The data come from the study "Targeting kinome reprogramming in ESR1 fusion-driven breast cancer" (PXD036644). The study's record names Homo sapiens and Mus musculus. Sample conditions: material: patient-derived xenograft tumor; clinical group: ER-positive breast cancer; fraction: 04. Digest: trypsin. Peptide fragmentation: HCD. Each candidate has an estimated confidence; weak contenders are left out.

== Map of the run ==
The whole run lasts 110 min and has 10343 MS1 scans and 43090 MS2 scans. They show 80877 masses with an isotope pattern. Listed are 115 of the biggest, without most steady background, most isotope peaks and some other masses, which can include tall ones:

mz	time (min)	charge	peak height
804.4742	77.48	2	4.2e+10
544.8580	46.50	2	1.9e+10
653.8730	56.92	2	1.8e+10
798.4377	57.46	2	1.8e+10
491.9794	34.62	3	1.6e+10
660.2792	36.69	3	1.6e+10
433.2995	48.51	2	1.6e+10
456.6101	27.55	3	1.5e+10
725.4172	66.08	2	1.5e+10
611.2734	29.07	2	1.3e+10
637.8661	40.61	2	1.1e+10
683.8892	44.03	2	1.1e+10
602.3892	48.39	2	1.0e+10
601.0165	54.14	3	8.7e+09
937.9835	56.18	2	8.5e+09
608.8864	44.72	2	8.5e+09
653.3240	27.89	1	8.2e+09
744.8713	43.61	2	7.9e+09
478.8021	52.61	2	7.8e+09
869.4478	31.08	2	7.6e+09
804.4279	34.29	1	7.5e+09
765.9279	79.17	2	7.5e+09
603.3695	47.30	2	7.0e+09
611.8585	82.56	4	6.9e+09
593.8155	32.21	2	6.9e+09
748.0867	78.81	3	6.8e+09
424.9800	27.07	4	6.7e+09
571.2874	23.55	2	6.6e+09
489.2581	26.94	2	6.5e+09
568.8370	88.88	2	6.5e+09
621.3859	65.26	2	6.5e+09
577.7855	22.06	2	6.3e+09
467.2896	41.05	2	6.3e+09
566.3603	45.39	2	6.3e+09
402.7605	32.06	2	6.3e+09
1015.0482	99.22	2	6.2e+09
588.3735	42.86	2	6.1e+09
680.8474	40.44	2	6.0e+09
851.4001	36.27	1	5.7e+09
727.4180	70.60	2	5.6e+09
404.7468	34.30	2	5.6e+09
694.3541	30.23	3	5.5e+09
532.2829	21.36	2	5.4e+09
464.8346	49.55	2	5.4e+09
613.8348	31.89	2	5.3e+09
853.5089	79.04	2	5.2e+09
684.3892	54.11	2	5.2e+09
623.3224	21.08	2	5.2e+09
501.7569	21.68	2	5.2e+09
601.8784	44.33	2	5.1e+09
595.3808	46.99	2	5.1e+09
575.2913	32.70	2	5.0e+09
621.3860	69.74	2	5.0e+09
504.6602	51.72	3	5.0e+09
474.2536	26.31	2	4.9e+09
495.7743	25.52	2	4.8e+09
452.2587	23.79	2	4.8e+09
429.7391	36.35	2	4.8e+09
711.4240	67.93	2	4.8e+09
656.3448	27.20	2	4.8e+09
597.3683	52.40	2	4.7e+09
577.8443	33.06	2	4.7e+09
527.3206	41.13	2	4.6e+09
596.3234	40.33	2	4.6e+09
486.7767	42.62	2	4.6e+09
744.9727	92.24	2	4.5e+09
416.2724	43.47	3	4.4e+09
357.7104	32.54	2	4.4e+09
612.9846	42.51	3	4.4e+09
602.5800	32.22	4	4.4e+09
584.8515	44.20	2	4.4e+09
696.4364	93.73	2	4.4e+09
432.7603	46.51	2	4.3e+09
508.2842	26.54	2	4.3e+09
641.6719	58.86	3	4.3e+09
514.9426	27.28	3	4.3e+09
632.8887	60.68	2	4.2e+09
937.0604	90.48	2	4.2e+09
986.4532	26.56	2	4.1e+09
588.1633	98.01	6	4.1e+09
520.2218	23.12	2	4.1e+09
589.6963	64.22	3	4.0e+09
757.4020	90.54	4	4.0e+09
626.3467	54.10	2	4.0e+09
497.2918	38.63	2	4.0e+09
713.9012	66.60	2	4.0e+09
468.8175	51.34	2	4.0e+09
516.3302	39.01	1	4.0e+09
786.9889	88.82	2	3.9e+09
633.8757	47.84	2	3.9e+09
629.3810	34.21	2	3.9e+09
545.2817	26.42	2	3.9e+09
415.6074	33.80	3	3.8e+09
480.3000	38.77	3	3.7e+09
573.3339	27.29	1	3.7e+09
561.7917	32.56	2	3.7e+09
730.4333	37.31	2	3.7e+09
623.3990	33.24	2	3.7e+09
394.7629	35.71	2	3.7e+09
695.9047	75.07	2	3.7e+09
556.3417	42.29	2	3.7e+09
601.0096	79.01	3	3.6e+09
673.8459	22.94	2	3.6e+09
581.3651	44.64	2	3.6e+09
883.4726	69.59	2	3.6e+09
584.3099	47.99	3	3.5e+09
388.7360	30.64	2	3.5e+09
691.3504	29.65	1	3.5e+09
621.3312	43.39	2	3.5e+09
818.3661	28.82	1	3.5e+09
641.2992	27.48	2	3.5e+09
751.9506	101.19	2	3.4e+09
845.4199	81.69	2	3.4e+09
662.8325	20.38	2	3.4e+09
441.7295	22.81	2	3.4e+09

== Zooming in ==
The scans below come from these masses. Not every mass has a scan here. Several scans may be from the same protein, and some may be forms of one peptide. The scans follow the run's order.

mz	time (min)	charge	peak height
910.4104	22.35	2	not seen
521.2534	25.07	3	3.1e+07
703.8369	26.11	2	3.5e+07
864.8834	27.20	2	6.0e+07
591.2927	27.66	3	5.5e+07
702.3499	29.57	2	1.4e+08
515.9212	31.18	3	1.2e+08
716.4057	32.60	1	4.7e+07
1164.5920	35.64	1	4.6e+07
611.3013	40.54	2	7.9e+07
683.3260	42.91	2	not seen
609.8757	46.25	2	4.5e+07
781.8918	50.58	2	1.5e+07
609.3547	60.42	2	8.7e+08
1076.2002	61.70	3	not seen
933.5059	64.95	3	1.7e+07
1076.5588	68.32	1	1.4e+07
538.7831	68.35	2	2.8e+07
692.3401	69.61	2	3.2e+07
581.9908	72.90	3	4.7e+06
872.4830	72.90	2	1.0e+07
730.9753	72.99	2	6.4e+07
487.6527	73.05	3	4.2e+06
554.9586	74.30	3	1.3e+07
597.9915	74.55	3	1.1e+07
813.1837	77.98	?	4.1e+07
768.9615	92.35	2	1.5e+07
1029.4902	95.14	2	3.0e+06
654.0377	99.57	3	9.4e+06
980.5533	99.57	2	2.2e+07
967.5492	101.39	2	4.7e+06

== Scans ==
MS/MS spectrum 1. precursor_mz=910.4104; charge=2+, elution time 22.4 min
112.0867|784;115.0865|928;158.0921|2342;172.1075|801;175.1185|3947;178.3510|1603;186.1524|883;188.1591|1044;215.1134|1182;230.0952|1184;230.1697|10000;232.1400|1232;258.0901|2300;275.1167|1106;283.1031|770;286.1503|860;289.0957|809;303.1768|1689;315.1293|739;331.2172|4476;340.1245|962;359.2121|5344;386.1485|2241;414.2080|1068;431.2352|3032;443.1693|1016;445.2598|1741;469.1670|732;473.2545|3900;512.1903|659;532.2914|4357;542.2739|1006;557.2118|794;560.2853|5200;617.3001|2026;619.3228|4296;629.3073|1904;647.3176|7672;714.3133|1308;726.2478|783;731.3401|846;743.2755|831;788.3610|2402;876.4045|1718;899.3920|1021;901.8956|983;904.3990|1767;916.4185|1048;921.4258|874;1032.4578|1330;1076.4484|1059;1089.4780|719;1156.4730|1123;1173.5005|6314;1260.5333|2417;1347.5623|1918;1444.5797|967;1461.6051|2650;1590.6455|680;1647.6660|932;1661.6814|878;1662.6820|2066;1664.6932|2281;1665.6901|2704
Rank 1: (+229.16)-ENSSPC(+57.02)QGNGEQAGR
Assignment confidence: 99%
Protein: BEN domain-containing protein 3 (BEND3, Q5T5X7, Homo sapiens)
Peak assignments:
175.1185 → y1
232.1400 → y2
303.1768 → y3
431.2352 → y4
617.3001 → y6
731.3401 → y7
788.3610 → y8
916.4185 → y9
1076.4484 → y10
1173.5005 → y11
1347.5623 → y13
1461.6051 → y14
359.2121 → b1
473.2545 → b2
560.2853 → b3
647.3176 → b4
904.3990 → b6
1032.4578 → b7
1089.4780 → b8
1260.5333 → b10
158.0921 → y1-NH3
215.1134 → y2-NH3
286.1503 → y3-NH3
414.2080 → y4-NH3
714.3133 → y7-NH3
899.3920 → y9-NH3
1156.4730 → y11-NH3
1444.5797 → y14-NH3
542.2739 → b3-H2O
629.3073 → b4-H2O
331.2172 → a1
445.2598 → a2
532.2914 → a3
619.3228 → a4
876.4045 → a6
901.8956 → prec-NH3 2+
230.0952 → int PC(+57.02)-CO
258.0901 → int PC(+57.02)
289.0957 → int C(+57.02)Q
315.1293 → int GEQ
386.1485 → int PC(+57.02)Q
443.1693 → int PC(+57.02)QG
557.2118 → int PC(+57.02)QGN
112.0867 → Imm-R-NH3
230.1697 → tag ion

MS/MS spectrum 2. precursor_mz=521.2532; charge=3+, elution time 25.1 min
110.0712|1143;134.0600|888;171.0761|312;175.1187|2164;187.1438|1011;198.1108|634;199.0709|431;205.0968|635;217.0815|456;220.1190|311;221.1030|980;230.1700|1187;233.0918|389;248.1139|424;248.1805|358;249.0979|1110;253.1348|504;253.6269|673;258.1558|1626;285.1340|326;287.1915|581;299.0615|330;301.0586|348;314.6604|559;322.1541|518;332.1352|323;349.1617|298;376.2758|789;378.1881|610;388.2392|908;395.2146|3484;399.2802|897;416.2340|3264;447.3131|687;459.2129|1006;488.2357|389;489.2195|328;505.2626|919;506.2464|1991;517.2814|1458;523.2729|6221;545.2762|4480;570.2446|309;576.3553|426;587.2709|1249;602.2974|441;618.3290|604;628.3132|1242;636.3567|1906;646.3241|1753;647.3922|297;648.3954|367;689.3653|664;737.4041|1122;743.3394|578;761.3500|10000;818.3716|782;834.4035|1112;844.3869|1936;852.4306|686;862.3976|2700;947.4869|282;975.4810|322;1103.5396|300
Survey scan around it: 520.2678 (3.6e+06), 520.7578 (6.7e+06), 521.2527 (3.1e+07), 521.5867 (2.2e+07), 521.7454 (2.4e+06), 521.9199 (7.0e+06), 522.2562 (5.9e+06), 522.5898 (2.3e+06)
Rank 1: (+229.16)-GEETDTIQHM(+15.99)R
Assignment confidence: 99%
Protein: Carnitine O-palmitoyltransferase 1, liver isoform (CPT1A, P50416, Homo sapiens)
Peak assignments:
175.1187 → y1
322.1541 → y2
459.2129 → y3
587.2709 → y4
287.1915 → b1
416.2340 → b2
545.2762 → b3
646.3241 → b4
761.3500 → b5
862.3976 → b6
975.4810 → b7
1103.5396 → b8
258.1558 → y2-CH4SO
395.2146 → y3-CH4SO
523.2729 → y4-CH4SO
570.2446 → y4-NH3
636.3567 → y5-CH4SO
737.4041 → y6-CH4SO
852.4306 → y7-CH4SO
628.3132 → b4-H2O
743.3394 → b5-H2O
844.3869 → b6-H2O
388.2392 → a2
517.2814 → a3
618.3290 → a4
834.4035 → a6
947.4869 → a7
199.0709 → int TD-H2O
217.0815 → int TD
110.0712 → Imm-H
230.1700 → tag ion

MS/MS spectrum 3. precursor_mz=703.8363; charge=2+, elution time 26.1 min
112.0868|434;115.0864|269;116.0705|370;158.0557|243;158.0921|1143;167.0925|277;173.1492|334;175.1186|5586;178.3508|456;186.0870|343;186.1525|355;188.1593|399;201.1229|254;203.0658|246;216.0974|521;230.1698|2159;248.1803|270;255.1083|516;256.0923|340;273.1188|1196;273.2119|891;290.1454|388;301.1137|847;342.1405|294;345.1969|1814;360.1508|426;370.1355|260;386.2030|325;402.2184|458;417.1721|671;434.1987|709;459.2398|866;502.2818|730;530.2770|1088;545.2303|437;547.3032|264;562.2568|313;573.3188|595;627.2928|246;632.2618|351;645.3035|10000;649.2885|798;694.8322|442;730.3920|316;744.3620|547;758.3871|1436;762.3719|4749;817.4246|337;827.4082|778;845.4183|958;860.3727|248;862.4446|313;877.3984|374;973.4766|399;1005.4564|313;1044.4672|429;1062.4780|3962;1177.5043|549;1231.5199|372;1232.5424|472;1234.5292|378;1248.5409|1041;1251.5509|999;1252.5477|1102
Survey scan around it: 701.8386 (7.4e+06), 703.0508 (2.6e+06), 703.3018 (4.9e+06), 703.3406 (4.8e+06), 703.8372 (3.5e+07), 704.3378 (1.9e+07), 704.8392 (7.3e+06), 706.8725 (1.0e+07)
Rank 1: (+229.16)-DGGADISQGSDR
Assignment confidence: 99%
Protein: Unhealthy ribosome biogenesis protein 2 homolog (URB2, Q14146, Homo sapiens)
Peak assignments:
175.1186 → y1
290.1454 → y2
434.1987 → y4
562.2568 → y5
649.2885 → y6
762.3719 → y7
877.3984 → y8
1005.4564 → y10
1062.4780 → y11
345.1969 → b1
402.2184 → b2
459.2398 → b3
530.2770 → b4
645.3035 → b5
758.3871 → b6
845.4183 → b7
973.4766 → b8
158.0921 → y1-NH3
273.1188 → y2-NH3
360.1508 → y3-NH3
417.1721 → y4-NH3
545.2303 → y5-NH3
632.2618 → y6-NH3
744.3620 → y7-H2O
860.3727 → y8-NH3
1044.4672 → y11-H2O
627.2928 → b5-H2O
827.4082 → b7-H2O
502.2818 → a4
730.3920 → a6
817.4246 → a7
694.8322 → prec-H2O 2+
186.0870 → int QG
201.1229 → int IS
203.0658 → int SD
216.0974 → int SQ
301.1137 → int GGAD
386.2030 → int ISQG
112.0868 → Imm-R-NH3
230.1698 → tag ion

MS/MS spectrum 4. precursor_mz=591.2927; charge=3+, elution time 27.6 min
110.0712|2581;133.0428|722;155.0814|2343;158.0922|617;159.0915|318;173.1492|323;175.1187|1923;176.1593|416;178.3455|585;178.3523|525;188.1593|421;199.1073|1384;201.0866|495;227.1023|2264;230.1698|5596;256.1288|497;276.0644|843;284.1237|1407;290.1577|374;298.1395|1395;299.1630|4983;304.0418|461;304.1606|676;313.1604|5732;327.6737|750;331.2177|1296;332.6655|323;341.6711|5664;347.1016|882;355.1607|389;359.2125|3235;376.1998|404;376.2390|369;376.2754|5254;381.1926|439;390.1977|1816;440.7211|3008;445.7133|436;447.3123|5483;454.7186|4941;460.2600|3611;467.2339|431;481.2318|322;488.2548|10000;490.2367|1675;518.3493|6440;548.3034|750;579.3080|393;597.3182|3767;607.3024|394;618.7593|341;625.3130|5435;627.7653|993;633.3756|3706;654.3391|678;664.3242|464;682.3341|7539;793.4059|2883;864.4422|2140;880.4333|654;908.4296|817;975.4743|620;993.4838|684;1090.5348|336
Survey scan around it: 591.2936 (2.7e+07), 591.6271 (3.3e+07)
Rank 1: (+229.16)-EEHGPEAC(+57.02)DAAK(+229.16)
Assignment confidence: 99%
Protein: T-box transcription factor TBX3 (TBX3, O15119, Homo sapiens)
Peak assignments:
376.2754 → y1
447.3123 → y2
518.3493 → y3
633.3756 → y4
793.4059 → y5
864.4422 → y6
993.4838 → y7
1090.5348 → y8
359.2125 → b1
488.2548 → b2
625.3130 → b3
313.1604 → b3 2+
682.3341 → b4
341.6711 → b4 2+
390.1977 → b5 2+
908.4296 → b6
454.7186 → b6 2+
490.2367 → b7 2+
627.7653 → b9 2+
975.4743 → y7-H2O
607.3024 → b3-H2O
664.3242 → b4-H2O
332.6655 → b4-H2O 2+
381.1926 → b5-H2O 2+
445.7133 → b6-H2O 2+
481.2318 → b7-H2O 2+
618.7593 → b9-H2O 2+
331.2177 → a1
460.2600 → a2
597.3182 → a3
654.3391 → a4
880.4333 → a6
155.0814 → int GP
199.1073 → int PE-CO
201.0866 → int EA
227.1023 → int PE
276.0644 → int C(+57.02)D
284.1237 → int GPE
298.1395 → int PEA
347.1016 → int AC(+57.02)D
355.1607 → int GPEA
110.0712 → Imm-H
133.0428 → Imm-C(cam)
230.1698 → tag ion

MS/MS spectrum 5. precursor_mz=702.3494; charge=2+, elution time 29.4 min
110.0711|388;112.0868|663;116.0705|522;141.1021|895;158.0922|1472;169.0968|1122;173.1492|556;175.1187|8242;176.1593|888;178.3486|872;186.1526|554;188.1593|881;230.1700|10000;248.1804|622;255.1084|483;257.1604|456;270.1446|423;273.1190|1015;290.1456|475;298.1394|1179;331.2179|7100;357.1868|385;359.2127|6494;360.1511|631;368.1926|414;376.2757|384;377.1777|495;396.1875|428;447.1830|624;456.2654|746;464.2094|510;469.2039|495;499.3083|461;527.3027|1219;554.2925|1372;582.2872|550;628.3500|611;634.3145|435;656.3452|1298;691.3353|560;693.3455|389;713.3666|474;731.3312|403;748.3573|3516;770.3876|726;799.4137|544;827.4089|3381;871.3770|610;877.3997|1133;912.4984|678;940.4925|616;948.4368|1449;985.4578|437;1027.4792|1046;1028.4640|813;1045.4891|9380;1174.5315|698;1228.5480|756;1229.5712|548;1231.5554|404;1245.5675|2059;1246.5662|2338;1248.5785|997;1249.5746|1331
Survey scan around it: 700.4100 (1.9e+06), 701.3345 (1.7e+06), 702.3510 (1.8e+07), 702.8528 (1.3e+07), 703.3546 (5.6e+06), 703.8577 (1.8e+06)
Rank 1: (+229.16)-EPAEGGGLSSDR
Assignment confidence: 99%
Protein: Rab11 family-interacting protein 1 (RAB11FIP1, Q6WKZ4, Homo sapiens)
Peak assignments:
175.1187 → y1
290.1456 → y2
377.1777 → y3
464.2094 → y4
634.3145 → y6
691.3353 → y7
748.3573 → y8
877.3997 → y9
948.4368 → y10
1045.4891 → y11
359.2127 → b1
456.2654 → b2
527.3027 → b3
656.3452 → b4
713.3666 → b5
770.3876 → b6
827.4089 → b7
940.4925 → b8
158.0922 → y1-NH3
273.1190 → y2-NH3
360.1511 → y3-NH3
447.1830 → y4-NH3
731.3312 → y8-NH3
1027.4792 → y11-H2O
1028.4640 → y11-NH3
331.2179 → a1
499.3083 → a3
628.3500 → a4
799.4137 → a7
912.4984 → a8
693.3455 → prec-H2O 2+
141.1021 → int PA-CO
169.0968 → int PA
298.1394 → int PAE
469.2039 → int PAEGGG
112.0868 → Imm-R-NH3
230.1700 → tag ion

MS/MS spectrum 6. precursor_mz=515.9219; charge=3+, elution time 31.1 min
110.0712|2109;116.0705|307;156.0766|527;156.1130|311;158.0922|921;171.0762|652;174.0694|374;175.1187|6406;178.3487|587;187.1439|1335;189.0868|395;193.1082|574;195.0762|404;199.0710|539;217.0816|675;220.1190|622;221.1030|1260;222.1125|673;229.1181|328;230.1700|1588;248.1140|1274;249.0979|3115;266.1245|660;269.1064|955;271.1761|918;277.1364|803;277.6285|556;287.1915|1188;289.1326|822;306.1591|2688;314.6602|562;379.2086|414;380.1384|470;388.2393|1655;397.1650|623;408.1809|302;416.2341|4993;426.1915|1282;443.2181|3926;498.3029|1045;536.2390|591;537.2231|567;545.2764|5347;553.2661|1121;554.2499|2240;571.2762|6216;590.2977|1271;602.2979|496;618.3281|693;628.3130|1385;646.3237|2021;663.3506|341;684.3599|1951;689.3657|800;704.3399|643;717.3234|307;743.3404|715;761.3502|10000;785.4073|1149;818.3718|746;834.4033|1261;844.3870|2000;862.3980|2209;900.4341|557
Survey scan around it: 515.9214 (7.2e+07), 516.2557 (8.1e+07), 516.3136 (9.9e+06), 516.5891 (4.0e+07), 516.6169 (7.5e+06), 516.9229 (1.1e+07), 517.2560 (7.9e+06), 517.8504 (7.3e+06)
Against scan 2, the neutral mass is about 15.99 Da lighter. Recurring here: that scan's b1, b2, b3, b4, b5, b6 and y1. Moved by the same mass: that scan's y2 to 306.1591, y3 to 443.2181, y4 to 571.2762.
Rank 1: (+229.16)-GEETDTIQHMR
Assignment confidence: 99%
Protein: Carnitine O-palmitoyltransferase 1, liver isoform (CPT1A, P50416, Homo sapiens)
Peak assignments:
175.1187 → y1
306.1591 → y2
443.2181 → y3
222.1125 → y3 2+
571.2762 → y4
684.3599 → y5
785.4073 → y6
900.4341 → y7
287.1915 → b1
416.2341 → b2
545.2764 → b3
646.3237 → b4
761.3502 → b5
862.3980 → b6
158.0922 → y1-NH3
289.1326 → y2-NH3
426.1915 → y3-NH3
553.2661 → y4-H2O
554.2499 → y4-NH3
277.6285 → y4-NH3 2+
628.3130 → b4-H2O
743.3404 → b5-H2O
844.3870 → b6-H2O
388.2393 → a2
618.3281 → a4
834.4033 → a6
189.0868 → int TD-CO
199.0710 → int TD-H2O
217.0816 → int TD
266.1245 → int QH
269.1064 → int HM
379.2086 → int IQH
397.1650 → int QHM
110.0712 → Imm-H
230.1700 → tag ion

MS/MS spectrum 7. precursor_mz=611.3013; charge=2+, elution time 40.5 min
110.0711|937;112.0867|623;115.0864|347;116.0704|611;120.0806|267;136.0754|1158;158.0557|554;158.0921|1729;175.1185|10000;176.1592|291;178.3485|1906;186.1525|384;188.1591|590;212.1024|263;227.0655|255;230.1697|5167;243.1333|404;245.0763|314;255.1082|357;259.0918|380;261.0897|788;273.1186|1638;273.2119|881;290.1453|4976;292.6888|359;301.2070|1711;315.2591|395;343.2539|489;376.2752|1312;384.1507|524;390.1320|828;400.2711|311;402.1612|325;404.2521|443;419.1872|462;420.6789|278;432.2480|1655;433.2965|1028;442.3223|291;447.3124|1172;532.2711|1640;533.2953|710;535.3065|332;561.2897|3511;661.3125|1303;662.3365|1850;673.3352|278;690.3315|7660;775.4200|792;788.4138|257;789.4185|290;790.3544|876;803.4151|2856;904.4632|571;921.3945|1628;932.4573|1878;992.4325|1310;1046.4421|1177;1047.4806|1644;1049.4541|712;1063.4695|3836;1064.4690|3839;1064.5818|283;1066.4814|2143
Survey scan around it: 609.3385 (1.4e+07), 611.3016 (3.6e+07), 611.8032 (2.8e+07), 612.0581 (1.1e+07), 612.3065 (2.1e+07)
Rank 1: (+229.16)-AMEELEDR
Assignment confidence: 99%
Protein: Myoferlin (Myof, Q69ZN7, Mus musculus)
Peak assignments:
175.1185 → y1
290.1453 → y2
419.1872 → y3
532.2711 → y4
661.3125 → y5
790.3544 → y6
921.3945 → y7
301.2070 → b1
432.2480 → b2
561.2897 → b3
690.3315 → b4
803.4151 → b5
932.4573 → b6
1047.4806 → b7
158.0921 → y1-NH3
273.1186 → y2-NH3
402.1612 → y3-NH3
273.2119 → a1
404.2521 → a2
533.2953 → a3
662.3365 → a4
775.4200 → a5
904.4632 → a6
227.0655 → int ED-H2O
243.1333 → int EL
245.0763 → int ED
259.0918 → int EE
261.0897 → int ME
390.1320 → int MEE
112.0867 → Imm-R-NH3
230.1697 → tag ion

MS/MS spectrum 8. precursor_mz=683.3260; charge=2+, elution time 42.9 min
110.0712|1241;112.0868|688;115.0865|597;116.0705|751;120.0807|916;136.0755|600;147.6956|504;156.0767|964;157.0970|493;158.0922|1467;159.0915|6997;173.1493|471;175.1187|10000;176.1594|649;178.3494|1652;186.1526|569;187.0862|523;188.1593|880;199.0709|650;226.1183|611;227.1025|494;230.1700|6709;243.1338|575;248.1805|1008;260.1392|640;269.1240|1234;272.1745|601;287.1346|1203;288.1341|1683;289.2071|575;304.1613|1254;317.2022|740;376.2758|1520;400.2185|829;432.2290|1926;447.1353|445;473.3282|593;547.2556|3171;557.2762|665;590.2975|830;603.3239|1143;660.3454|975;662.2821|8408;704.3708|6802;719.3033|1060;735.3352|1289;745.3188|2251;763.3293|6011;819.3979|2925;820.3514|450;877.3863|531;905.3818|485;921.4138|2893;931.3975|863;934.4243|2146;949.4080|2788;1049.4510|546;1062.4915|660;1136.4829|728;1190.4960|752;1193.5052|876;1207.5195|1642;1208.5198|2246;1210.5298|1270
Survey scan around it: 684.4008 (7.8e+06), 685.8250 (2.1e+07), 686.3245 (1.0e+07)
Rank 1: (+229.16)-SDDDTWIER
Assignment confidence: 99%
Protein: Neurobeachin-like protein 1 (NBEAL1, Q6ZS30, Homo sapiens)
Peak assignments:
175.1187 → y1
304.1613 → y2
603.3239 → y4
704.3708 → y5
819.3979 → y6
934.4243 → y7
1049.4510 → y8
317.2022 → b1
432.2290 → b2
547.2556 → b3
662.2821 → b4
763.3293 → b5
949.4080 → b6
1062.4915 → b7
158.0922 → y1-NH3
287.1346 → y2-NH3
400.2185 → y3-NH3
745.3188 → b5-H2O
931.3975 → b6-H2O
289.2071 → a1
735.3352 → a5
921.4138 → a6
243.1338 → int IE
260.1392 → int TW-CO
288.1341 → int TW
447.1353 → int DDDT
112.0868 → Imm-R-NH3
159.0915 → Imm-W
230.1700 → tag ion

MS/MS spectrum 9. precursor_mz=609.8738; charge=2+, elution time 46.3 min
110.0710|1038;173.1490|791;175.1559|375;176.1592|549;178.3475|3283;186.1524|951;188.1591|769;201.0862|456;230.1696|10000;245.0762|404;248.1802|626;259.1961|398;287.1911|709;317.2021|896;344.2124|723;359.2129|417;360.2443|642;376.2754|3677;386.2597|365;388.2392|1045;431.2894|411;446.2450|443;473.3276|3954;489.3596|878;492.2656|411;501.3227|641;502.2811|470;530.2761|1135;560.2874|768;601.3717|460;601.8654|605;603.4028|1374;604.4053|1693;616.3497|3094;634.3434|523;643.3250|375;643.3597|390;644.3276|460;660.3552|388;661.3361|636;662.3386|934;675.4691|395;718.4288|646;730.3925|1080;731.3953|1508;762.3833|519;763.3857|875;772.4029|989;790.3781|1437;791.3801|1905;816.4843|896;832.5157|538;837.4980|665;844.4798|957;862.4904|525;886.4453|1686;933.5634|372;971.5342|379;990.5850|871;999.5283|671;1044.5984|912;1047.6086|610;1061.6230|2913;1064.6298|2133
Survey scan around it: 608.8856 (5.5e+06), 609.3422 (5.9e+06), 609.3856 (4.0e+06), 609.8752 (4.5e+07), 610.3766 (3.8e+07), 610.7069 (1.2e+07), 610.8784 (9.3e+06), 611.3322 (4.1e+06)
Rank 1: (+229.16)-GTLDNLK(+229.16)
Assignment confidence: 98%
Protein: Protein ecdysoneless homolog (ECD, O95905, Homo sapiens)
Peak assignments:
376.2754 → y1
489.3596 → y2
603.4028 → y3
718.4288 → y4
287.1911 → b1
388.2392 → b2
501.3227 → b3
616.3497 → b4
730.3925 → b5
259.1961 → a1
360.2443 → a2
473.3276 → a3
230.1696 → tag ion
Likely interfering peptide: (+229.16)-NGELENIK(+229.16)PK(+229.16), 3+, precursor 610.37. Ions: b3 530.2761, b4 643.3597, b5 772.4029, b6 886.4453, b7 999.5283

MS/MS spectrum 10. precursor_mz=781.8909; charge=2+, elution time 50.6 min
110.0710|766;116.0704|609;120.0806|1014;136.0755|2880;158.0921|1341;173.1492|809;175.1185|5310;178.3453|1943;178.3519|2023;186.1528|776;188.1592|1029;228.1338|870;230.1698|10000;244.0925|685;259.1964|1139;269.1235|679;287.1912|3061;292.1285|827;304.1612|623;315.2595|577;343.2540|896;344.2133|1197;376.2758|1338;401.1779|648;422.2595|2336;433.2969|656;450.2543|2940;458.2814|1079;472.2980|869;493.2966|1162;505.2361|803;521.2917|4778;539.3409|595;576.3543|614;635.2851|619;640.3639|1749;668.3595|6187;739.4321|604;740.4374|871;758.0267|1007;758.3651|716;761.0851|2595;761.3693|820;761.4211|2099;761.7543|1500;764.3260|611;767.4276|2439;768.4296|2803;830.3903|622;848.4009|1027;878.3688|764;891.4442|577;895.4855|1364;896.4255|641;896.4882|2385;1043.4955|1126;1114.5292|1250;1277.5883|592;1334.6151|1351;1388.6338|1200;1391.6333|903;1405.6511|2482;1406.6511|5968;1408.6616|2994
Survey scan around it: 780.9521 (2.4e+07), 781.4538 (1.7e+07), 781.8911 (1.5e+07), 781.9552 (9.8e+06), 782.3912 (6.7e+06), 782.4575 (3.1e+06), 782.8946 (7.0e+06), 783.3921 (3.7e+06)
Rank 1: (+229.16)-GYAFVQYSNER
Assignment confidence: 99%
Protein: RNA-binding protein Raly (RALY, Q9UKM9, Homo sapiens)
Peak assignments:
175.1185 → y1
304.1612 → y2
505.2361 → y4
287.1912 → b1
450.2543 → b2
521.2917 → b3
668.3595 → b4
767.4276 → b5
895.4855 → b6
158.0921 → y1-NH3
401.1779 → y3-NH3
259.1964 → a1
422.2595 → a2
493.2966 → a3
640.3639 → a4
739.4321 → a5
120.0806 → Imm-F
136.0755 → Imm-Y
230.1698 → tag ion

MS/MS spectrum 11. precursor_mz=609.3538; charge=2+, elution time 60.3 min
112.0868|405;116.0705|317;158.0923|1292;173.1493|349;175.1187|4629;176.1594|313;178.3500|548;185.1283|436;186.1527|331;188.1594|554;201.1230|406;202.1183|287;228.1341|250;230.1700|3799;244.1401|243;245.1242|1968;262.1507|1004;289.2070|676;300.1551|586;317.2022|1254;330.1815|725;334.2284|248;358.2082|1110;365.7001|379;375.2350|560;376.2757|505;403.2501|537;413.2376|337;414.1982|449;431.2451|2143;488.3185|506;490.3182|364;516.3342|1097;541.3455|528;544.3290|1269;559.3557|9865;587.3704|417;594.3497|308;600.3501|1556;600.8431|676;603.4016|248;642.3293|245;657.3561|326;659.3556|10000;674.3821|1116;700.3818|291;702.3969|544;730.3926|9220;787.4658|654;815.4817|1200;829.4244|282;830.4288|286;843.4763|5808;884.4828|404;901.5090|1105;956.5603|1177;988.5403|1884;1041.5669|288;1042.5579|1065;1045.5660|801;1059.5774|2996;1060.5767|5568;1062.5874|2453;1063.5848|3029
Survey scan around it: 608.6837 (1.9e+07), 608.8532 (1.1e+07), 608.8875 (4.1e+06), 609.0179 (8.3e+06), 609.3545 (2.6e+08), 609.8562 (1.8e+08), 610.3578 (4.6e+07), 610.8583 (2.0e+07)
Rank 1: (+229.16)-SNIDALLSR
Assignment confidence: 99%
Protein: RNA-binding protein Raly (RALY, Q9UKM9, Homo sapiens)
Peak assignments:
175.1187 → y1
262.1507 → y2
375.2350 → y3
488.3185 → y4
559.3557 → y5
674.3821 → y6
787.4658 → y7
901.5090 → y8
317.2022 → b1
431.2451 → b2
544.3290 → b3
659.3556 → b4
730.3926 → b5
843.4763 → b6
956.5603 → b7
158.0923 → y1-NH3
244.1401 → y2-H2O
245.1242 → y2-NH3
358.2082 → y3-NH3
541.3455 → y5-H2O
657.3561 → y6-NH3
884.4828 → y8-NH3
413.2376 → b2-H2O
642.3293 → b4-NH3
289.2070 → a1
403.2501 → a2
516.3342 → a3
702.3969 → a5
815.4817 → a6
600.3501 → prec-H2O 2+
600.8431 → prec-NH3 2+
185.1283 → int AL
201.1230 → int LS
228.1341 → int NI
300.1551 → int IDA
414.1982 → int NIDA
112.0868 → Imm-R-NH3
230.1700 → tag ion

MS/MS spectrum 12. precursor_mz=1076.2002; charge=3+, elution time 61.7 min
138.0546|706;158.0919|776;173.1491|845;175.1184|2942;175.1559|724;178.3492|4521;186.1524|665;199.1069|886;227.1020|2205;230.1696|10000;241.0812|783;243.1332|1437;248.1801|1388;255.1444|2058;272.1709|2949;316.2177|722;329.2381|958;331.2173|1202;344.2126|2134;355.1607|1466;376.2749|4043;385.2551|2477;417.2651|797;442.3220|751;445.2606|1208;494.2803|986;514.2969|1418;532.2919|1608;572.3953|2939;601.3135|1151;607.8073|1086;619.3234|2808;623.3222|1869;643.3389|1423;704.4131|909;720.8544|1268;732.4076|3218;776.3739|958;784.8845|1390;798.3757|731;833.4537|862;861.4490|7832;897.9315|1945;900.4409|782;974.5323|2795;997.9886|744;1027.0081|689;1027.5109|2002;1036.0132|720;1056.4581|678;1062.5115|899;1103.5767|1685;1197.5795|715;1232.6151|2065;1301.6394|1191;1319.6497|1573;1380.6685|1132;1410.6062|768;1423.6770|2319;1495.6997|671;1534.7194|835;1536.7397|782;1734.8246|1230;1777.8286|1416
Rank 1: (+229.16)-NTSSLELEESLPEQPETGRQEEELPR
Assignment confidence: 99%
Protein: Rab11 family-interacting protein 1 (RAB11FIP1, Q6WKZ4, Homo sapiens)
Peak assignments:
175.1184 → y1
272.1709 → y2
385.2551 → y3
514.2969 → y4
643.3389 → y5
900.4409 → y7
607.8073 → y10 2+
720.8544 → y12 2+
784.8845 → y13 2+
897.9315 → y15 2+
997.9886 → y17 2+
1062.5115 → y18 2+
344.2126 → b1
445.2606 → b2
532.2919 → b3
619.3234 → b4
732.4076 → b5
861.4490 → b6
974.5323 → b7
1103.5767 → b8
1232.6151 → b9
1319.6497 → b10
158.0919 → y1-NH3
255.1444 → y2-NH3
1197.5795 → y10-NH3
1423.6770 → y12-NH3
776.3739 → y13-NH3 2+
1777.8286 → y15-NH3
601.3135 → b4-H2O
1301.6394 → b10-H2O
316.2177 → a1
417.2651 → a2
704.4131 → a5
833.4537 → a6
199.1069 → int PE-CO
227.1020 → int PE
243.1332 → int LE
355.1607 → int PEQ
230.1696 → tag ion

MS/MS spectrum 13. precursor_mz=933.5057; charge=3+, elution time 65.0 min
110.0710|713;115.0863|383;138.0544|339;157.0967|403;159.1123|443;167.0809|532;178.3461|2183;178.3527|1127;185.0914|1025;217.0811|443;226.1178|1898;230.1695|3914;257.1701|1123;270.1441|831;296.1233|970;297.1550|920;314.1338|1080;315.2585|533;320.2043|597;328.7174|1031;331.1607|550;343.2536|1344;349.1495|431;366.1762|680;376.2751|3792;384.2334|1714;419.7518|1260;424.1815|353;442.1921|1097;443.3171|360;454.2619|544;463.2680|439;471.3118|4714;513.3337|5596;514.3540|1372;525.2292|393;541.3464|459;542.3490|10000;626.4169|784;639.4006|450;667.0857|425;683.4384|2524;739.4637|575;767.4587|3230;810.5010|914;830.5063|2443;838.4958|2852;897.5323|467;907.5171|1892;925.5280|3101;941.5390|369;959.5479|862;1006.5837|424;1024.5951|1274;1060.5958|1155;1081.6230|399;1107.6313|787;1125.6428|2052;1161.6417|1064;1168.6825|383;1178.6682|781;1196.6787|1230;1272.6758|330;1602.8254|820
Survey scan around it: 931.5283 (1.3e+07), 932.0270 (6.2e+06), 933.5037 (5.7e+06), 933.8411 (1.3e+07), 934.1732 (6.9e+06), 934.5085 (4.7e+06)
Rank 1: (+229.16)-LQAPQASVTAPSEQTTEFGIHK(+229.16)
Assignment confidence: 99%
Protein: Rab11 family-interacting protein 1 (RAB11FIP1, Q6WKZ4, Homo sapiens)
Peak assignments:
376.2751 → y1
513.3337 → y2
257.1701 → y2 2+
626.4169 → y3
683.4384 → y4
830.5063 → y5
959.5479 → y6
1060.5958 → y7
1161.6417 → y8
1602.8254 → y12
343.2536 → b1
471.3118 → b2
542.3490 → b3
639.4006 → b4
767.4587 → b5
838.4958 → b6
925.5280 → b7
1024.5951 → b8
1125.6428 → b9
1196.6787 → b10
941.5390 → y6-H2O
1272.6758 → y9-NH3
907.5171 → b7-H2O
1006.5837 → b8-H2O
1107.6313 → b9-H2O
1178.6682 → b10-H2O
315.2585 → a1
443.3171 → a2
514.3540 → a3
739.4637 → a5
810.5010 → a6
897.5323 → a7
1168.6825 → a10
157.0967 → int PS-CO
167.0809 → int PS-H2O
185.0914 → int PS
217.0811 → int SE
226.1178 → int PQ
270.1441 → int TAP
296.1233 → int PSE-H2O
297.1550 → int QAP
314.1338 → int PSE
331.1607 → int QTT
442.1921 → int PSEQ
110.0710 → Imm-H
230.1695 → tag ion

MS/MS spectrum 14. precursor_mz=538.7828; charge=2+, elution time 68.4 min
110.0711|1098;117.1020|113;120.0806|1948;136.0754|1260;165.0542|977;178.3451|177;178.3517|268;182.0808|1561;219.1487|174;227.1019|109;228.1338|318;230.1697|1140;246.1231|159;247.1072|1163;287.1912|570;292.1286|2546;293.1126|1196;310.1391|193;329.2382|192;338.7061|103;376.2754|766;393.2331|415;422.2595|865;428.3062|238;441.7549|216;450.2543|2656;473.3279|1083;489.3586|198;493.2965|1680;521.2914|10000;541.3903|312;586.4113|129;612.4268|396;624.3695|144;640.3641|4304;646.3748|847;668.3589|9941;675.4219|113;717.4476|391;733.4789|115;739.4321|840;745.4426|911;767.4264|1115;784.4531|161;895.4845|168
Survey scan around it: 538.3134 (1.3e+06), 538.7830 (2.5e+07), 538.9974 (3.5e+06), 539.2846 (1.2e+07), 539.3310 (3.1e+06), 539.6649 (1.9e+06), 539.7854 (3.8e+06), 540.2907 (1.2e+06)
Against scan 10, the neutral mass is about 486.22 Da lighter. Shared peaks include scan 10's b1, b2, b3, b4, b5 and b6.
Rank 1: (+229.16)-GYAFVQY
Assignment confidence: 99%
Protein: RNA-binding protein Raly (RALY, Q9UKM9, Homo sapiens) (or a close relative)
Peak assignments:
182.0808 → y1
310.1391 → y2
287.1912 → b1
450.2543 → b2
521.2914 → b3
668.3589 → b4
767.4264 → b5
895.4845 → b6
292.1286 → y2-H2O
293.1126 → y2-NH3
422.2595 → a2
493.2965 → a3
640.3641 → a4
739.4321 → a5
228.1338 → int VQ
120.0806 → Imm-F
136.0754 → Imm-Y
230.1697 → tag ion

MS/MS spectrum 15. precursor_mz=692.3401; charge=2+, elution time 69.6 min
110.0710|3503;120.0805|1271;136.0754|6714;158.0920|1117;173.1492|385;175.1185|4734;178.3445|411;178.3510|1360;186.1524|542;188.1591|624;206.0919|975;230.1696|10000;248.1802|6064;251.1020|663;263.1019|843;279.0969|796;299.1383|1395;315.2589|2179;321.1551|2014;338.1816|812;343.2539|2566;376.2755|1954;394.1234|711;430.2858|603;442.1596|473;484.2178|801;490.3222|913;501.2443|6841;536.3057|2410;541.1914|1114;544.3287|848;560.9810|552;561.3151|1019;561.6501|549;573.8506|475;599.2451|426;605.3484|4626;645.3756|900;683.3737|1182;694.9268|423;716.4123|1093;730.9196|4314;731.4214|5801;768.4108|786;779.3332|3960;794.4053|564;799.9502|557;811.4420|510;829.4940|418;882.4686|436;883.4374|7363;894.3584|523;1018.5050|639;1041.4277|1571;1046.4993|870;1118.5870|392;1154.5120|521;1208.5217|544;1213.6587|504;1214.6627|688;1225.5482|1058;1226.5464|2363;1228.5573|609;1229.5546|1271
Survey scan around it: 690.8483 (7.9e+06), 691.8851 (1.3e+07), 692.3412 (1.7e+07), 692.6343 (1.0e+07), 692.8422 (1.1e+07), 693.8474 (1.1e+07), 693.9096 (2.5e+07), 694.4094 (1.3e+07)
Rank 1: (+229.16)-IFDYDYYR
Assignment confidence: 99%
Protein: RNA-binding protein Raly (RALY, Q9UKM9, Homo sapiens)
Peak assignments:
175.1185 → y1
338.1816 → y2
501.2443 → y3
779.3332 → y5
894.3584 → y6
1041.4277 → y7
343.2539 → b1
490.3222 → b2
605.3484 → b3
768.4108 → b4
883.4374 → b5
1046.4993 → b6
158.0920 → y1-NH3
321.1551 → y2-NH3
484.2178 → y3-NH3
599.2451 → y4-NH3
315.2589 → a1
1018.5050 → a6
251.1020 → int DY-CO
263.1019 → int FD
279.0969 → int DY
394.1234 → int DYD
442.1596 → int YDY
541.1914 → int FDYD
120.0805 → Imm-F
136.0754 → Imm-Y
230.1696 → tag ion

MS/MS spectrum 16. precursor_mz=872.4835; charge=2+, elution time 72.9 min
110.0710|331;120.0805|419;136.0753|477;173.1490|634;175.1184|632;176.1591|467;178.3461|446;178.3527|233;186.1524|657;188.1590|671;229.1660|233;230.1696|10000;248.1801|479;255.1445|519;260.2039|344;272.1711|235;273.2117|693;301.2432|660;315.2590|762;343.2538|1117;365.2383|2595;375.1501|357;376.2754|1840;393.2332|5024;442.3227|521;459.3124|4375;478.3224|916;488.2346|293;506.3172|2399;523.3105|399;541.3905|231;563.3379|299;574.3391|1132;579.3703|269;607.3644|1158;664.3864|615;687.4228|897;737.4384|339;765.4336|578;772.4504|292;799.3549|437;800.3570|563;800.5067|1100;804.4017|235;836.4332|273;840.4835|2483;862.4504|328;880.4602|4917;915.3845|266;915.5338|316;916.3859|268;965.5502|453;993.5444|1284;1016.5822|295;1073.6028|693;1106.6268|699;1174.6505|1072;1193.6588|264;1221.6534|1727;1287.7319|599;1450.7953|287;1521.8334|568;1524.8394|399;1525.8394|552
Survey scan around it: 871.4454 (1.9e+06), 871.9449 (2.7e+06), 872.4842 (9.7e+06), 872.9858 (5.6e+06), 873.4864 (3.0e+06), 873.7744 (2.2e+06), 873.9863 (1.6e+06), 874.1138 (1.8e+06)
Rank 1: (+229.16)-YITGTDILDM(+15.99)K(+229.16)
Assignment confidence: 99%
Protein: Transmembrane emp24 domain-containing protein 5 (TMED5, Q9Y3A6, Homo sapiens)
Peak assignments:
376.2754 → y1
523.3105 → y2
393.2332 → b1
506.3172 → b2
607.3644 → b3
664.3864 → b4
765.4336 → b5
880.4602 → b6
993.5444 → b7
1106.6268 → b8
1221.6534 → b9
459.3124 → y2-CH4SO
574.3391 → y3-CH4SO
687.4228 → y4-CH4SO
800.5067 → y5-CH4SO
915.5338 → y6-CH4SO
1016.5822 → y7-CH4SO
1073.6028 → y8-CH4SO
1174.6505 → y9-CH4SO
1287.7319 → y10-CH4SO
862.4504 → b6-H2O
365.2383 → a1
478.3224 → a2
579.3703 → a3
737.4384 → a5
965.5502 → a7
1193.6588 → a9
840.4835 → prec-CH4SO 2+
375.1501 → int TGTD
136.0753 → Imm-Y
230.1696 → tag ion

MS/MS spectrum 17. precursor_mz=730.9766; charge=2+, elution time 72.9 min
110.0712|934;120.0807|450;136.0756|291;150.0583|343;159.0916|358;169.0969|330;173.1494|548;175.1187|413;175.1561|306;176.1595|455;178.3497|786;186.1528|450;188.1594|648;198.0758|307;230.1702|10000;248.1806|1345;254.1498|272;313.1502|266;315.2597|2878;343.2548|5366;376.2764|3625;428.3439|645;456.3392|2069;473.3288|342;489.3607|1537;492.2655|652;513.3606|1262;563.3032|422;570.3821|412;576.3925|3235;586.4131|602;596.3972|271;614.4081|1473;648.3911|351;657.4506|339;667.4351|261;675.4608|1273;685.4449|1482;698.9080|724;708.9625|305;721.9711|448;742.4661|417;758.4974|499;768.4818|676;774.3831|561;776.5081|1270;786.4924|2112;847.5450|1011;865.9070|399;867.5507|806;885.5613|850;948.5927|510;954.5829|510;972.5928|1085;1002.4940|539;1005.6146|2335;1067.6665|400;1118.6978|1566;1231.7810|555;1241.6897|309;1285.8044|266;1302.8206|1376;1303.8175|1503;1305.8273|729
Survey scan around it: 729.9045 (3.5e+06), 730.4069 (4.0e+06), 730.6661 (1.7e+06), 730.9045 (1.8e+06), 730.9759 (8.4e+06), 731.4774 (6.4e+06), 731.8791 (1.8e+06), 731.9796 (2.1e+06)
Rank 1: (+229.16)-LIGTATVSLK(+229.16)
Assignment confidence: 99%
Protein: Myoferlin (Myof, Q69ZN7, Mus musculus)
Peak assignments:
376.2764 → y1
489.3607 → y2
576.3925 → y3
675.4608 → y4
776.5081 → y5
847.5450 → y6
948.5927 → y7
1005.6146 → y8
1118.6978 → y9
343.2548 → b1
456.3392 → b2
513.3606 → b3
614.4081 → b4
685.4449 → b5
786.4924 → b6
885.5613 → b7
972.5928 → b8
657.4506 → y4-H2O
758.4974 → y5-H2O
596.3972 → b4-H2O
667.4351 → b5-H2O
768.4818 → b6-H2O
867.5507 → b7-H2O
954.5829 → b8-H2O
1067.6665 → b9-H2O
315.2597 → a1
428.3439 → a2
586.4131 → a4
721.9711 → prec-H2O 2+
230.1702 → tag ion

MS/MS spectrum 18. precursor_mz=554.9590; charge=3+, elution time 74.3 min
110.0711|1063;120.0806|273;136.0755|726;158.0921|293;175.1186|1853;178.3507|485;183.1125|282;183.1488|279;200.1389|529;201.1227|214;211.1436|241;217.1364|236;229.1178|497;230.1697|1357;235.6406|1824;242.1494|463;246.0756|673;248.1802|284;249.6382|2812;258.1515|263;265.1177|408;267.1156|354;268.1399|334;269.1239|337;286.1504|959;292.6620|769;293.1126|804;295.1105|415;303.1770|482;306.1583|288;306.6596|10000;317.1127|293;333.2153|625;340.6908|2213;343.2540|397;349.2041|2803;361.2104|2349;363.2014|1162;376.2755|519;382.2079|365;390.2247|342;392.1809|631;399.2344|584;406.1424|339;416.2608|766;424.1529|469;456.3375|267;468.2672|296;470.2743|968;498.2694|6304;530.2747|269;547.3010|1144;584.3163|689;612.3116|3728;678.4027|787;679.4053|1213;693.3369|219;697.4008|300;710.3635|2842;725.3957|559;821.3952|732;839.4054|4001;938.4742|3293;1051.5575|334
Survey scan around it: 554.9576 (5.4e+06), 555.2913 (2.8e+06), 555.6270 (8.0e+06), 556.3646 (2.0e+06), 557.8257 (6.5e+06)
Rank 1: (+229.16)-MHNIVEYMLQR
Assignment confidence: 99%
Protein: Transportin-1 (TNPO1, Q92973, Homo sapiens)
Peak assignments:
175.1186 → y1
303.1770 → y2
416.2608 → y3
547.3010 → y4
710.3635 → y5
839.4054 → y6
938.4742 → y7
1051.5575 → y8
361.2104 → b1
498.2694 → b2
249.6382 → b2 2+
612.3116 → b3
306.6596 → b3 2+
725.3957 → b4
363.2014 → b4 2+
158.0921 → y1-NH3
286.1504 → y2-NH3
399.2344 → y3-NH3
530.2747 → y4-NH3
693.3369 → y5-NH3
821.3952 → y6-H2O
333.2153 → a1
470.2743 → a2
584.3163 → a3
697.4008 → a4
201.1227 → int VE-CO
229.1178 → int VE
242.1494 → int LQ
265.1177 → int EY-CO
267.1156 → int YM-CO
293.1126 → int EY
295.1105 → int YM
392.1809 → int VEY
406.1424 → int EYM-H2O
424.1529 → int EYM
110.0711 → Imm-H
136.0755 → Imm-Y
230.1697 → tag ion

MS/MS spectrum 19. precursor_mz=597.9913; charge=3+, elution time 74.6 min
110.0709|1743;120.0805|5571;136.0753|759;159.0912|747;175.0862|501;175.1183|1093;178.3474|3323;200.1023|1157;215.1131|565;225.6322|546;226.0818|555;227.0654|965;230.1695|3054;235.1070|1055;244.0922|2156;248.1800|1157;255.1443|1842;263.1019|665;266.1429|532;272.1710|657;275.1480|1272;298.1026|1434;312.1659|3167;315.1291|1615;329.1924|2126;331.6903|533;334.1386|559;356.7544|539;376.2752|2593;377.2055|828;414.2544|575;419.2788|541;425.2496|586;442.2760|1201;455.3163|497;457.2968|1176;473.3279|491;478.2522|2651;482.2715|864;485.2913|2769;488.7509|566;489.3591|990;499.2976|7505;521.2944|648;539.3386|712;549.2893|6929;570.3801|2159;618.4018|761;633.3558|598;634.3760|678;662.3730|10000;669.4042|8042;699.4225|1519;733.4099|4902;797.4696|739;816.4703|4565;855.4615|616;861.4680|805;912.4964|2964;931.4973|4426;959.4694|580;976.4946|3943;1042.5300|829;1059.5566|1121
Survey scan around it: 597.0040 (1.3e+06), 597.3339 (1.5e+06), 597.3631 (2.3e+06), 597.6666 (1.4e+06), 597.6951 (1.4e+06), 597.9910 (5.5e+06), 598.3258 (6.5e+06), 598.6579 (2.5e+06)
Rank 1: (+229.16)-M(+15.99)TALAQDFAVGLGPR
Assignment confidence: 99%
Protein: Carnitine O-palmitoyltransferase 1, liver isoform (CPT1A, P50416, Homo sapiens)
Peak assignments:
175.1183 → y1
272.1710 → y2
329.1924 → y3
442.2760 → y4
499.2976 → y5
669.4042 → y7
816.4703 → y8
931.4973 → y9
1059.5566 → y10
377.2055 → b1
478.2522 → b2
549.2893 → b3
662.3730 → b4
733.4099 → b5
861.4680 → b6
976.4946 → b7
255.1443 → y2-NH3
312.1659 → y3-NH3
425.2496 → y4-NH3
482.2715 → y5-NH3
1042.5300 → y10-NH3
414.2544 → b2-CH4SO
485.2913 → b3-CH4SO
797.4696 → b6-CH4SO
912.4964 → b7-CH4SO
959.4694 → b7-NH3
521.2944 → a3
634.3760 → a4
200.1023 → int AQ
235.1070 → int DF-CO
244.0922 → int QD
263.1019 → int DF
315.1291 → int AQD
334.1386 → int DFA
120.0805 → Imm-F
230.1695 → tag ion

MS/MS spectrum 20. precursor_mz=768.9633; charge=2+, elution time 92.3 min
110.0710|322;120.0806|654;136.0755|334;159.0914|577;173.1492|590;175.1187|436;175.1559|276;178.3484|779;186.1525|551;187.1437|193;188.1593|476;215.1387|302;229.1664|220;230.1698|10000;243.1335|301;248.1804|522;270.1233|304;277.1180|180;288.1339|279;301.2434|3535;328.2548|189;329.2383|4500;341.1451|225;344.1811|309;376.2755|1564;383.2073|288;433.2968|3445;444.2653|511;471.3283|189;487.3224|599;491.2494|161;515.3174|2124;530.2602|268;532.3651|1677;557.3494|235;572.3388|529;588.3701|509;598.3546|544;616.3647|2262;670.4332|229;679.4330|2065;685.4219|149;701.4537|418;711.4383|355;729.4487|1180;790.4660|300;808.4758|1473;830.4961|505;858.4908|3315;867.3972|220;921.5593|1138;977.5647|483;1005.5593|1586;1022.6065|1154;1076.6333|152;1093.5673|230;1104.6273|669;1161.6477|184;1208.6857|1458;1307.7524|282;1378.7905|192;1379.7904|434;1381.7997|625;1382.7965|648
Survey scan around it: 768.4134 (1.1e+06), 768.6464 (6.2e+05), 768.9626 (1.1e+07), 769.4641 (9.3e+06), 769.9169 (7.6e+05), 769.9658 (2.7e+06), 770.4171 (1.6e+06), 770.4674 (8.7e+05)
Rank 1: (+229.16)-VWTLEFVGK(+229.16)
Assignment confidence: 99%
Protein: BEN domain-containing protein 3 (BEND3, Q5T5X7, Homo sapiens)
Peak assignments:
376.2755 → y1
433.2968 → y2
532.3651 → y3
679.4330 → y4
808.4758 → y5
921.5593 → y6
1022.6065 → y7
1208.6857 → y8
329.2383 → b1
515.3174 → b2
616.3647 → b3
729.4487 → b4
858.4908 → b5
1005.5593 → b6
1104.6273 → b7
1161.6477 → b8
790.4660 → y5-H2O
598.3546 → b3-H2O
711.4383 → b4-H2O
301.2434 → a1
487.3224 → a2
588.3701 → a3
701.4537 → a4
830.4961 → a5
977.5647 → a6
1076.6333 → a7
187.1437 → int TL-CO
215.1387 → int TL
243.1335 → int LE
270.1233 → int WT-H2O
277.1180 → int EF
288.1339 → int WT
344.1811 → int TLE
491.2494 → int TLEF
530.2602 → int WTLE
120.0806 → Imm-F
159.0914 → Imm-W
230.1698 → tag ion

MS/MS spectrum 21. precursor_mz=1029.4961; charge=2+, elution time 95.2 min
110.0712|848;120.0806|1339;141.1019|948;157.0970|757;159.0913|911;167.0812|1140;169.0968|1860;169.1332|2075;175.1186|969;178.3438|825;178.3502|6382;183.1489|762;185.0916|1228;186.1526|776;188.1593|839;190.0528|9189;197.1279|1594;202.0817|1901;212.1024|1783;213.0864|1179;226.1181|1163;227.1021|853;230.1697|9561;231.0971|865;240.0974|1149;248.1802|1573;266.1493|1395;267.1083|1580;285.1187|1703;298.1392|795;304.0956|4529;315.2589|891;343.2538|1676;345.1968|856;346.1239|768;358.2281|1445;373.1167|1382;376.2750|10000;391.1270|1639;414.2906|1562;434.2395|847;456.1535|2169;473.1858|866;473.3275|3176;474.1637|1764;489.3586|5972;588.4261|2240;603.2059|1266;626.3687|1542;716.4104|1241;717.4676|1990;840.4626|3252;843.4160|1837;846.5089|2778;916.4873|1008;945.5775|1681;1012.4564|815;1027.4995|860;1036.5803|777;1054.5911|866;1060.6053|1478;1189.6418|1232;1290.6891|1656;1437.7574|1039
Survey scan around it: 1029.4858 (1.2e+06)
Rank 1: (+42.01)-M(+15.99)NSTEFTEDVEEVLK(+229.16)
Assignment confidence: 90%
Protein: BEN domain-containing protein 3 (BEND3, Q5T5X7, Homo sapiens)
Peak assignments:
376.2750 → y1
489.3586 → y2
588.4261 → y3
717.4676 → y4
846.5089 → y5
945.5775 → y6
1060.6053 → y7
1189.6418 → y8
1290.6891 → y9
1437.7574 → y10
190.0528 → b1
304.0956 → b2
391.1270 → b3
240.0974 → b2-CH4SO
373.1167 → b3-H2O
474.1637 → b4-H2O
603.2059 → b5-H2O
202.0817 → int NS
213.0864 → int TE-H2O
231.0971 → int TE
346.1239 → int TED
473.1858 → int EDVE
120.0806 → Imm-F
230.1697 → tag ion

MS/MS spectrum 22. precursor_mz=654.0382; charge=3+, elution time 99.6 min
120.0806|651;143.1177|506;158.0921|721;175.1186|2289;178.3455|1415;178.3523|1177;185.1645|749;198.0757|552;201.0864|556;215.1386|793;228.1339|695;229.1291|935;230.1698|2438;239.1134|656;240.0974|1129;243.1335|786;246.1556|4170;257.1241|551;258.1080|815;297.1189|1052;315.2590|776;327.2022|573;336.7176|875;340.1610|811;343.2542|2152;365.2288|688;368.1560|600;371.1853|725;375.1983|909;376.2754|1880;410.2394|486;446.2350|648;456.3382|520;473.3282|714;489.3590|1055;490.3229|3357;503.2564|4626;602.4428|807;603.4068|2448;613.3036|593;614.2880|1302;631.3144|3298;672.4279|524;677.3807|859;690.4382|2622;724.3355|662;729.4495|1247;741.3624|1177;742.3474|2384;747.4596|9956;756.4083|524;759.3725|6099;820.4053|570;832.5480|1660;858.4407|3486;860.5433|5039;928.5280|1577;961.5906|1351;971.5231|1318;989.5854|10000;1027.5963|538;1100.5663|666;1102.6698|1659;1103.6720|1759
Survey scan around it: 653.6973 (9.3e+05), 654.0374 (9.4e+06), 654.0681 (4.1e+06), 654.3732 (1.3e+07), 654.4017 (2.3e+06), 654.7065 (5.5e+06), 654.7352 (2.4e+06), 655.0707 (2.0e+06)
Rank 1: (+229.16)-LFLSGLELVQQGAEAR
Assignment confidence: 99%
Protein: EKC/KEOPS complex subunit Tp53rkb (Tp53rkb, Q99PW4, Mus musculus)
Peak assignments:
175.1186 → y1
246.1556 → y2
375.1983 → y3
446.2350 → y4
503.2564 → y5
631.3144 → y6
759.3725 → y7
858.4407 → y8
971.5231 → y9
1100.5663 → y10
343.2542 → b1
490.3229 → b2
603.4068 → b3
690.4382 → b4
747.4596 → b5
860.5433 → b6
989.5854 → b7
1102.6698 → b8
158.0921 → y1-NH3
229.1291 → y2-NH3
613.3036 → y6-H2O
614.2880 → y6-NH3
741.3624 → y7-H2O
742.3474 → y7-NH3
371.1853 → y7-H2O 2+
672.4279 → b4-H2O
729.4495 → b5-H2O
315.2590 → a1
832.5480 → a6
961.5906 → a7
201.0864 → int AE
215.1386 → int LE-CO
228.1339 → int VQ
240.0974 → int GAE-H2O
243.1335 → int LE
257.1241 → int QQ
258.1080 → int GAE
120.0806 → Imm-F
230.1698 → tag ion
1103.6720 → b8 iso1

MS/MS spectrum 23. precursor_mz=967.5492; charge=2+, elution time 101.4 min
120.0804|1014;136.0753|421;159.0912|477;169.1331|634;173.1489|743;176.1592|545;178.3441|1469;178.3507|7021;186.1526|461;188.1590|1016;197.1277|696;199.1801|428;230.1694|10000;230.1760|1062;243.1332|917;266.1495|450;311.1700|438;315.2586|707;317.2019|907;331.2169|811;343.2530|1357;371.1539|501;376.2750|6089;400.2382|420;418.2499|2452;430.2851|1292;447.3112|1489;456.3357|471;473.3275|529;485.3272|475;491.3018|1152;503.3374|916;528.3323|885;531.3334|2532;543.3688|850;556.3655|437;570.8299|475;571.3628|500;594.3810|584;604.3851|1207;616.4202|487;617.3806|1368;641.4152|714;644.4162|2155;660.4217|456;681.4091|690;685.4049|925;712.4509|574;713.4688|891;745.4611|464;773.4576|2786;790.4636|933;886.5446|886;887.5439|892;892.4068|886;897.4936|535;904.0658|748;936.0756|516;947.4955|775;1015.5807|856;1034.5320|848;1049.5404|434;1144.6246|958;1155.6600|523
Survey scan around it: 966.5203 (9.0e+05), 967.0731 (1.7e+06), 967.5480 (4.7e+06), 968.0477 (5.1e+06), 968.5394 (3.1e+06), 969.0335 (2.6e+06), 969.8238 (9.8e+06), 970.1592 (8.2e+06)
Rank 1: (+229.16)-STLLEIEEWLDK(+229.16)
Assignment confidence: 99%
Protein: Myoferlin (Myof, Q69ZN7, Mus musculus)
Peak assignments:
376.2750 → y1
491.3018 → y2
604.3851 → y3
790.4636 → y4
317.2019 → b1
418.2499 → b2
531.3334 → b3
644.4162 → b4
773.4576 → b5
886.5446 → b6
1015.5807 → b7
1144.6246 → b8
400.2382 → b2-H2O
503.3374 → a3
616.4202 → a4
745.4611 → a5
159.0912 → Imm-W
230.1694 → tag ion
887.5439 → b6 iso1

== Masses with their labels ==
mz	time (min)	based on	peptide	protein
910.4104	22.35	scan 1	(+229.16)-ENSSPC(+57.02)QGNGEQAGR	BEND3
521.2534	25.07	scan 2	(+229.16)-GEETDTIQHM(+15.99)R	CPT1A
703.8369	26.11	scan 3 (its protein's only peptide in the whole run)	(+229.16)-DGGADISQGSDR	URB2 (rests on one peptide)
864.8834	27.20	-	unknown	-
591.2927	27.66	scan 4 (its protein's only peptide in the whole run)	(+229.16)-EEHGPEAC(+57.02)DAAK(+229.16)	TBX3 (rests on one peptide)
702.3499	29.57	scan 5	(+229.16)-EPAEGGGLSSDR	RAB11FIP1
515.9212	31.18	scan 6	(+229.16)-GEETDTIQHMR	CPT1A
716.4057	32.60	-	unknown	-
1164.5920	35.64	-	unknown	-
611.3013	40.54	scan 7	(+229.16)-AMEELEDR	Myof
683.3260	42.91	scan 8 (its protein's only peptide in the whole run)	(+229.16)-SDDDTWIER	NBEAL1 (rests on one peptide)
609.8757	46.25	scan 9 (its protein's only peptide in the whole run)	(+229.16)-GTLDNLK(+229.16)	ECD (rests on one peptide)
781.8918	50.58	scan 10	(+229.16)-GYAFVQYSNER	RALY
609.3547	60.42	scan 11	(+229.16)-SNIDALLSR	RALY
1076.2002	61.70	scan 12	(+229.16)-NTSSLELEESLPEQPETGRQEEELPR	RAB11FIP1
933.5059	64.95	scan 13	(+229.16)-LQAPQASVTAPSEQTTEFGIHK(+229.16)	RAB11FIP1
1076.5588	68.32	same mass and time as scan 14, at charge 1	(+229.16)-GYAFVQY	RALY (or a close relative)
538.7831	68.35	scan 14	(+229.16)-GYAFVQY	RALY (or a close relative)
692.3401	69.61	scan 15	(+229.16)-IFDYDYYR	RALY
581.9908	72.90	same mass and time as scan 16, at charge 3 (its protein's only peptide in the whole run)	(+229.16)-YITGTDILDM(+15.99)K(+229.16)	TMED5 (rests on one peptide)
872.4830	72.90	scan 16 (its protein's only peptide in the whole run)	(+229.16)-YITGTDILDM(+15.99)K(+229.16)	TMED5 (rests on one peptide)
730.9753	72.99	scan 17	(+229.16)-LIGTATVSLK(+229.16)	Myof
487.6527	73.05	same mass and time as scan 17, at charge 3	(+229.16)-LIGTATVSLK(+229.16)	Myof
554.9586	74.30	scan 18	(+229.16)-MHNIVEYMLQR	TNPO1
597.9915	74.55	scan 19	(+229.16)-M(+15.99)TALAQDFAVGLGPR	CPT1A
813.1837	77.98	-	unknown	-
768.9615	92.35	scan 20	(+229.16)-VWTLEFVGK(+229.16)	BEND3
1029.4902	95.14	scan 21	(+42.01)-M(+15.99)NSTEFTEDVEEVLK(+229.16)	BEND3
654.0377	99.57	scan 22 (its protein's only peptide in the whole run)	(+229.16)-LFLSGLELVQQGAEAR	Tp53rkb (rests on one peptide)
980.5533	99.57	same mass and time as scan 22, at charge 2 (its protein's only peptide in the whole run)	(+229.16)-LFLSGLELVQQGAEAR	Tp53rkb (rests on one peptide)
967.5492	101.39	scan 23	(+229.16)-STLLEIEEWLDK(+229.16)	Myof

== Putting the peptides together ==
- Scans 1, 20 and 21: 3 peptides of BEN domain-containing protein 3 (BEND3, Q5T5X7, Homo sapiens). These scans cover residues 1-15, 90-104 and 630-638 of its 828 residues.
- Scans 2, 6 and 19: 2 peptides of Carnitine O-palmitoyltransferase 1, liver isoform (CPT1A, P50416, Homo sapiens). These scans cover residues 202-216 and 319-329 of its 773 residues.
- Scans 5, 12 and 13: 3 peptides of Rab11 family-interacting protein 1 (RAB11FIP1, Q6WKZ4, Homo sapiens). These scans cover residues 368-379, 683-708 and 1032-1053 of its 1283 residues.
- Scans 7, 17 and 23: 3 peptides of Myoferlin (Myof, Q69ZN7, Mus musculus). These scans cover residues 80-89, 736-747 and 1028-1035 of its 2048 residues.
- Scans 10, 11, 14 and 15: 4 peptides of RNA-binding protein Raly (RALY, Q9UKM9, Homo sapiens). These scans cover residues 56-66, 113-120 and 199-207 of its 306 residues. 1 of the peptides could also come from a close relative.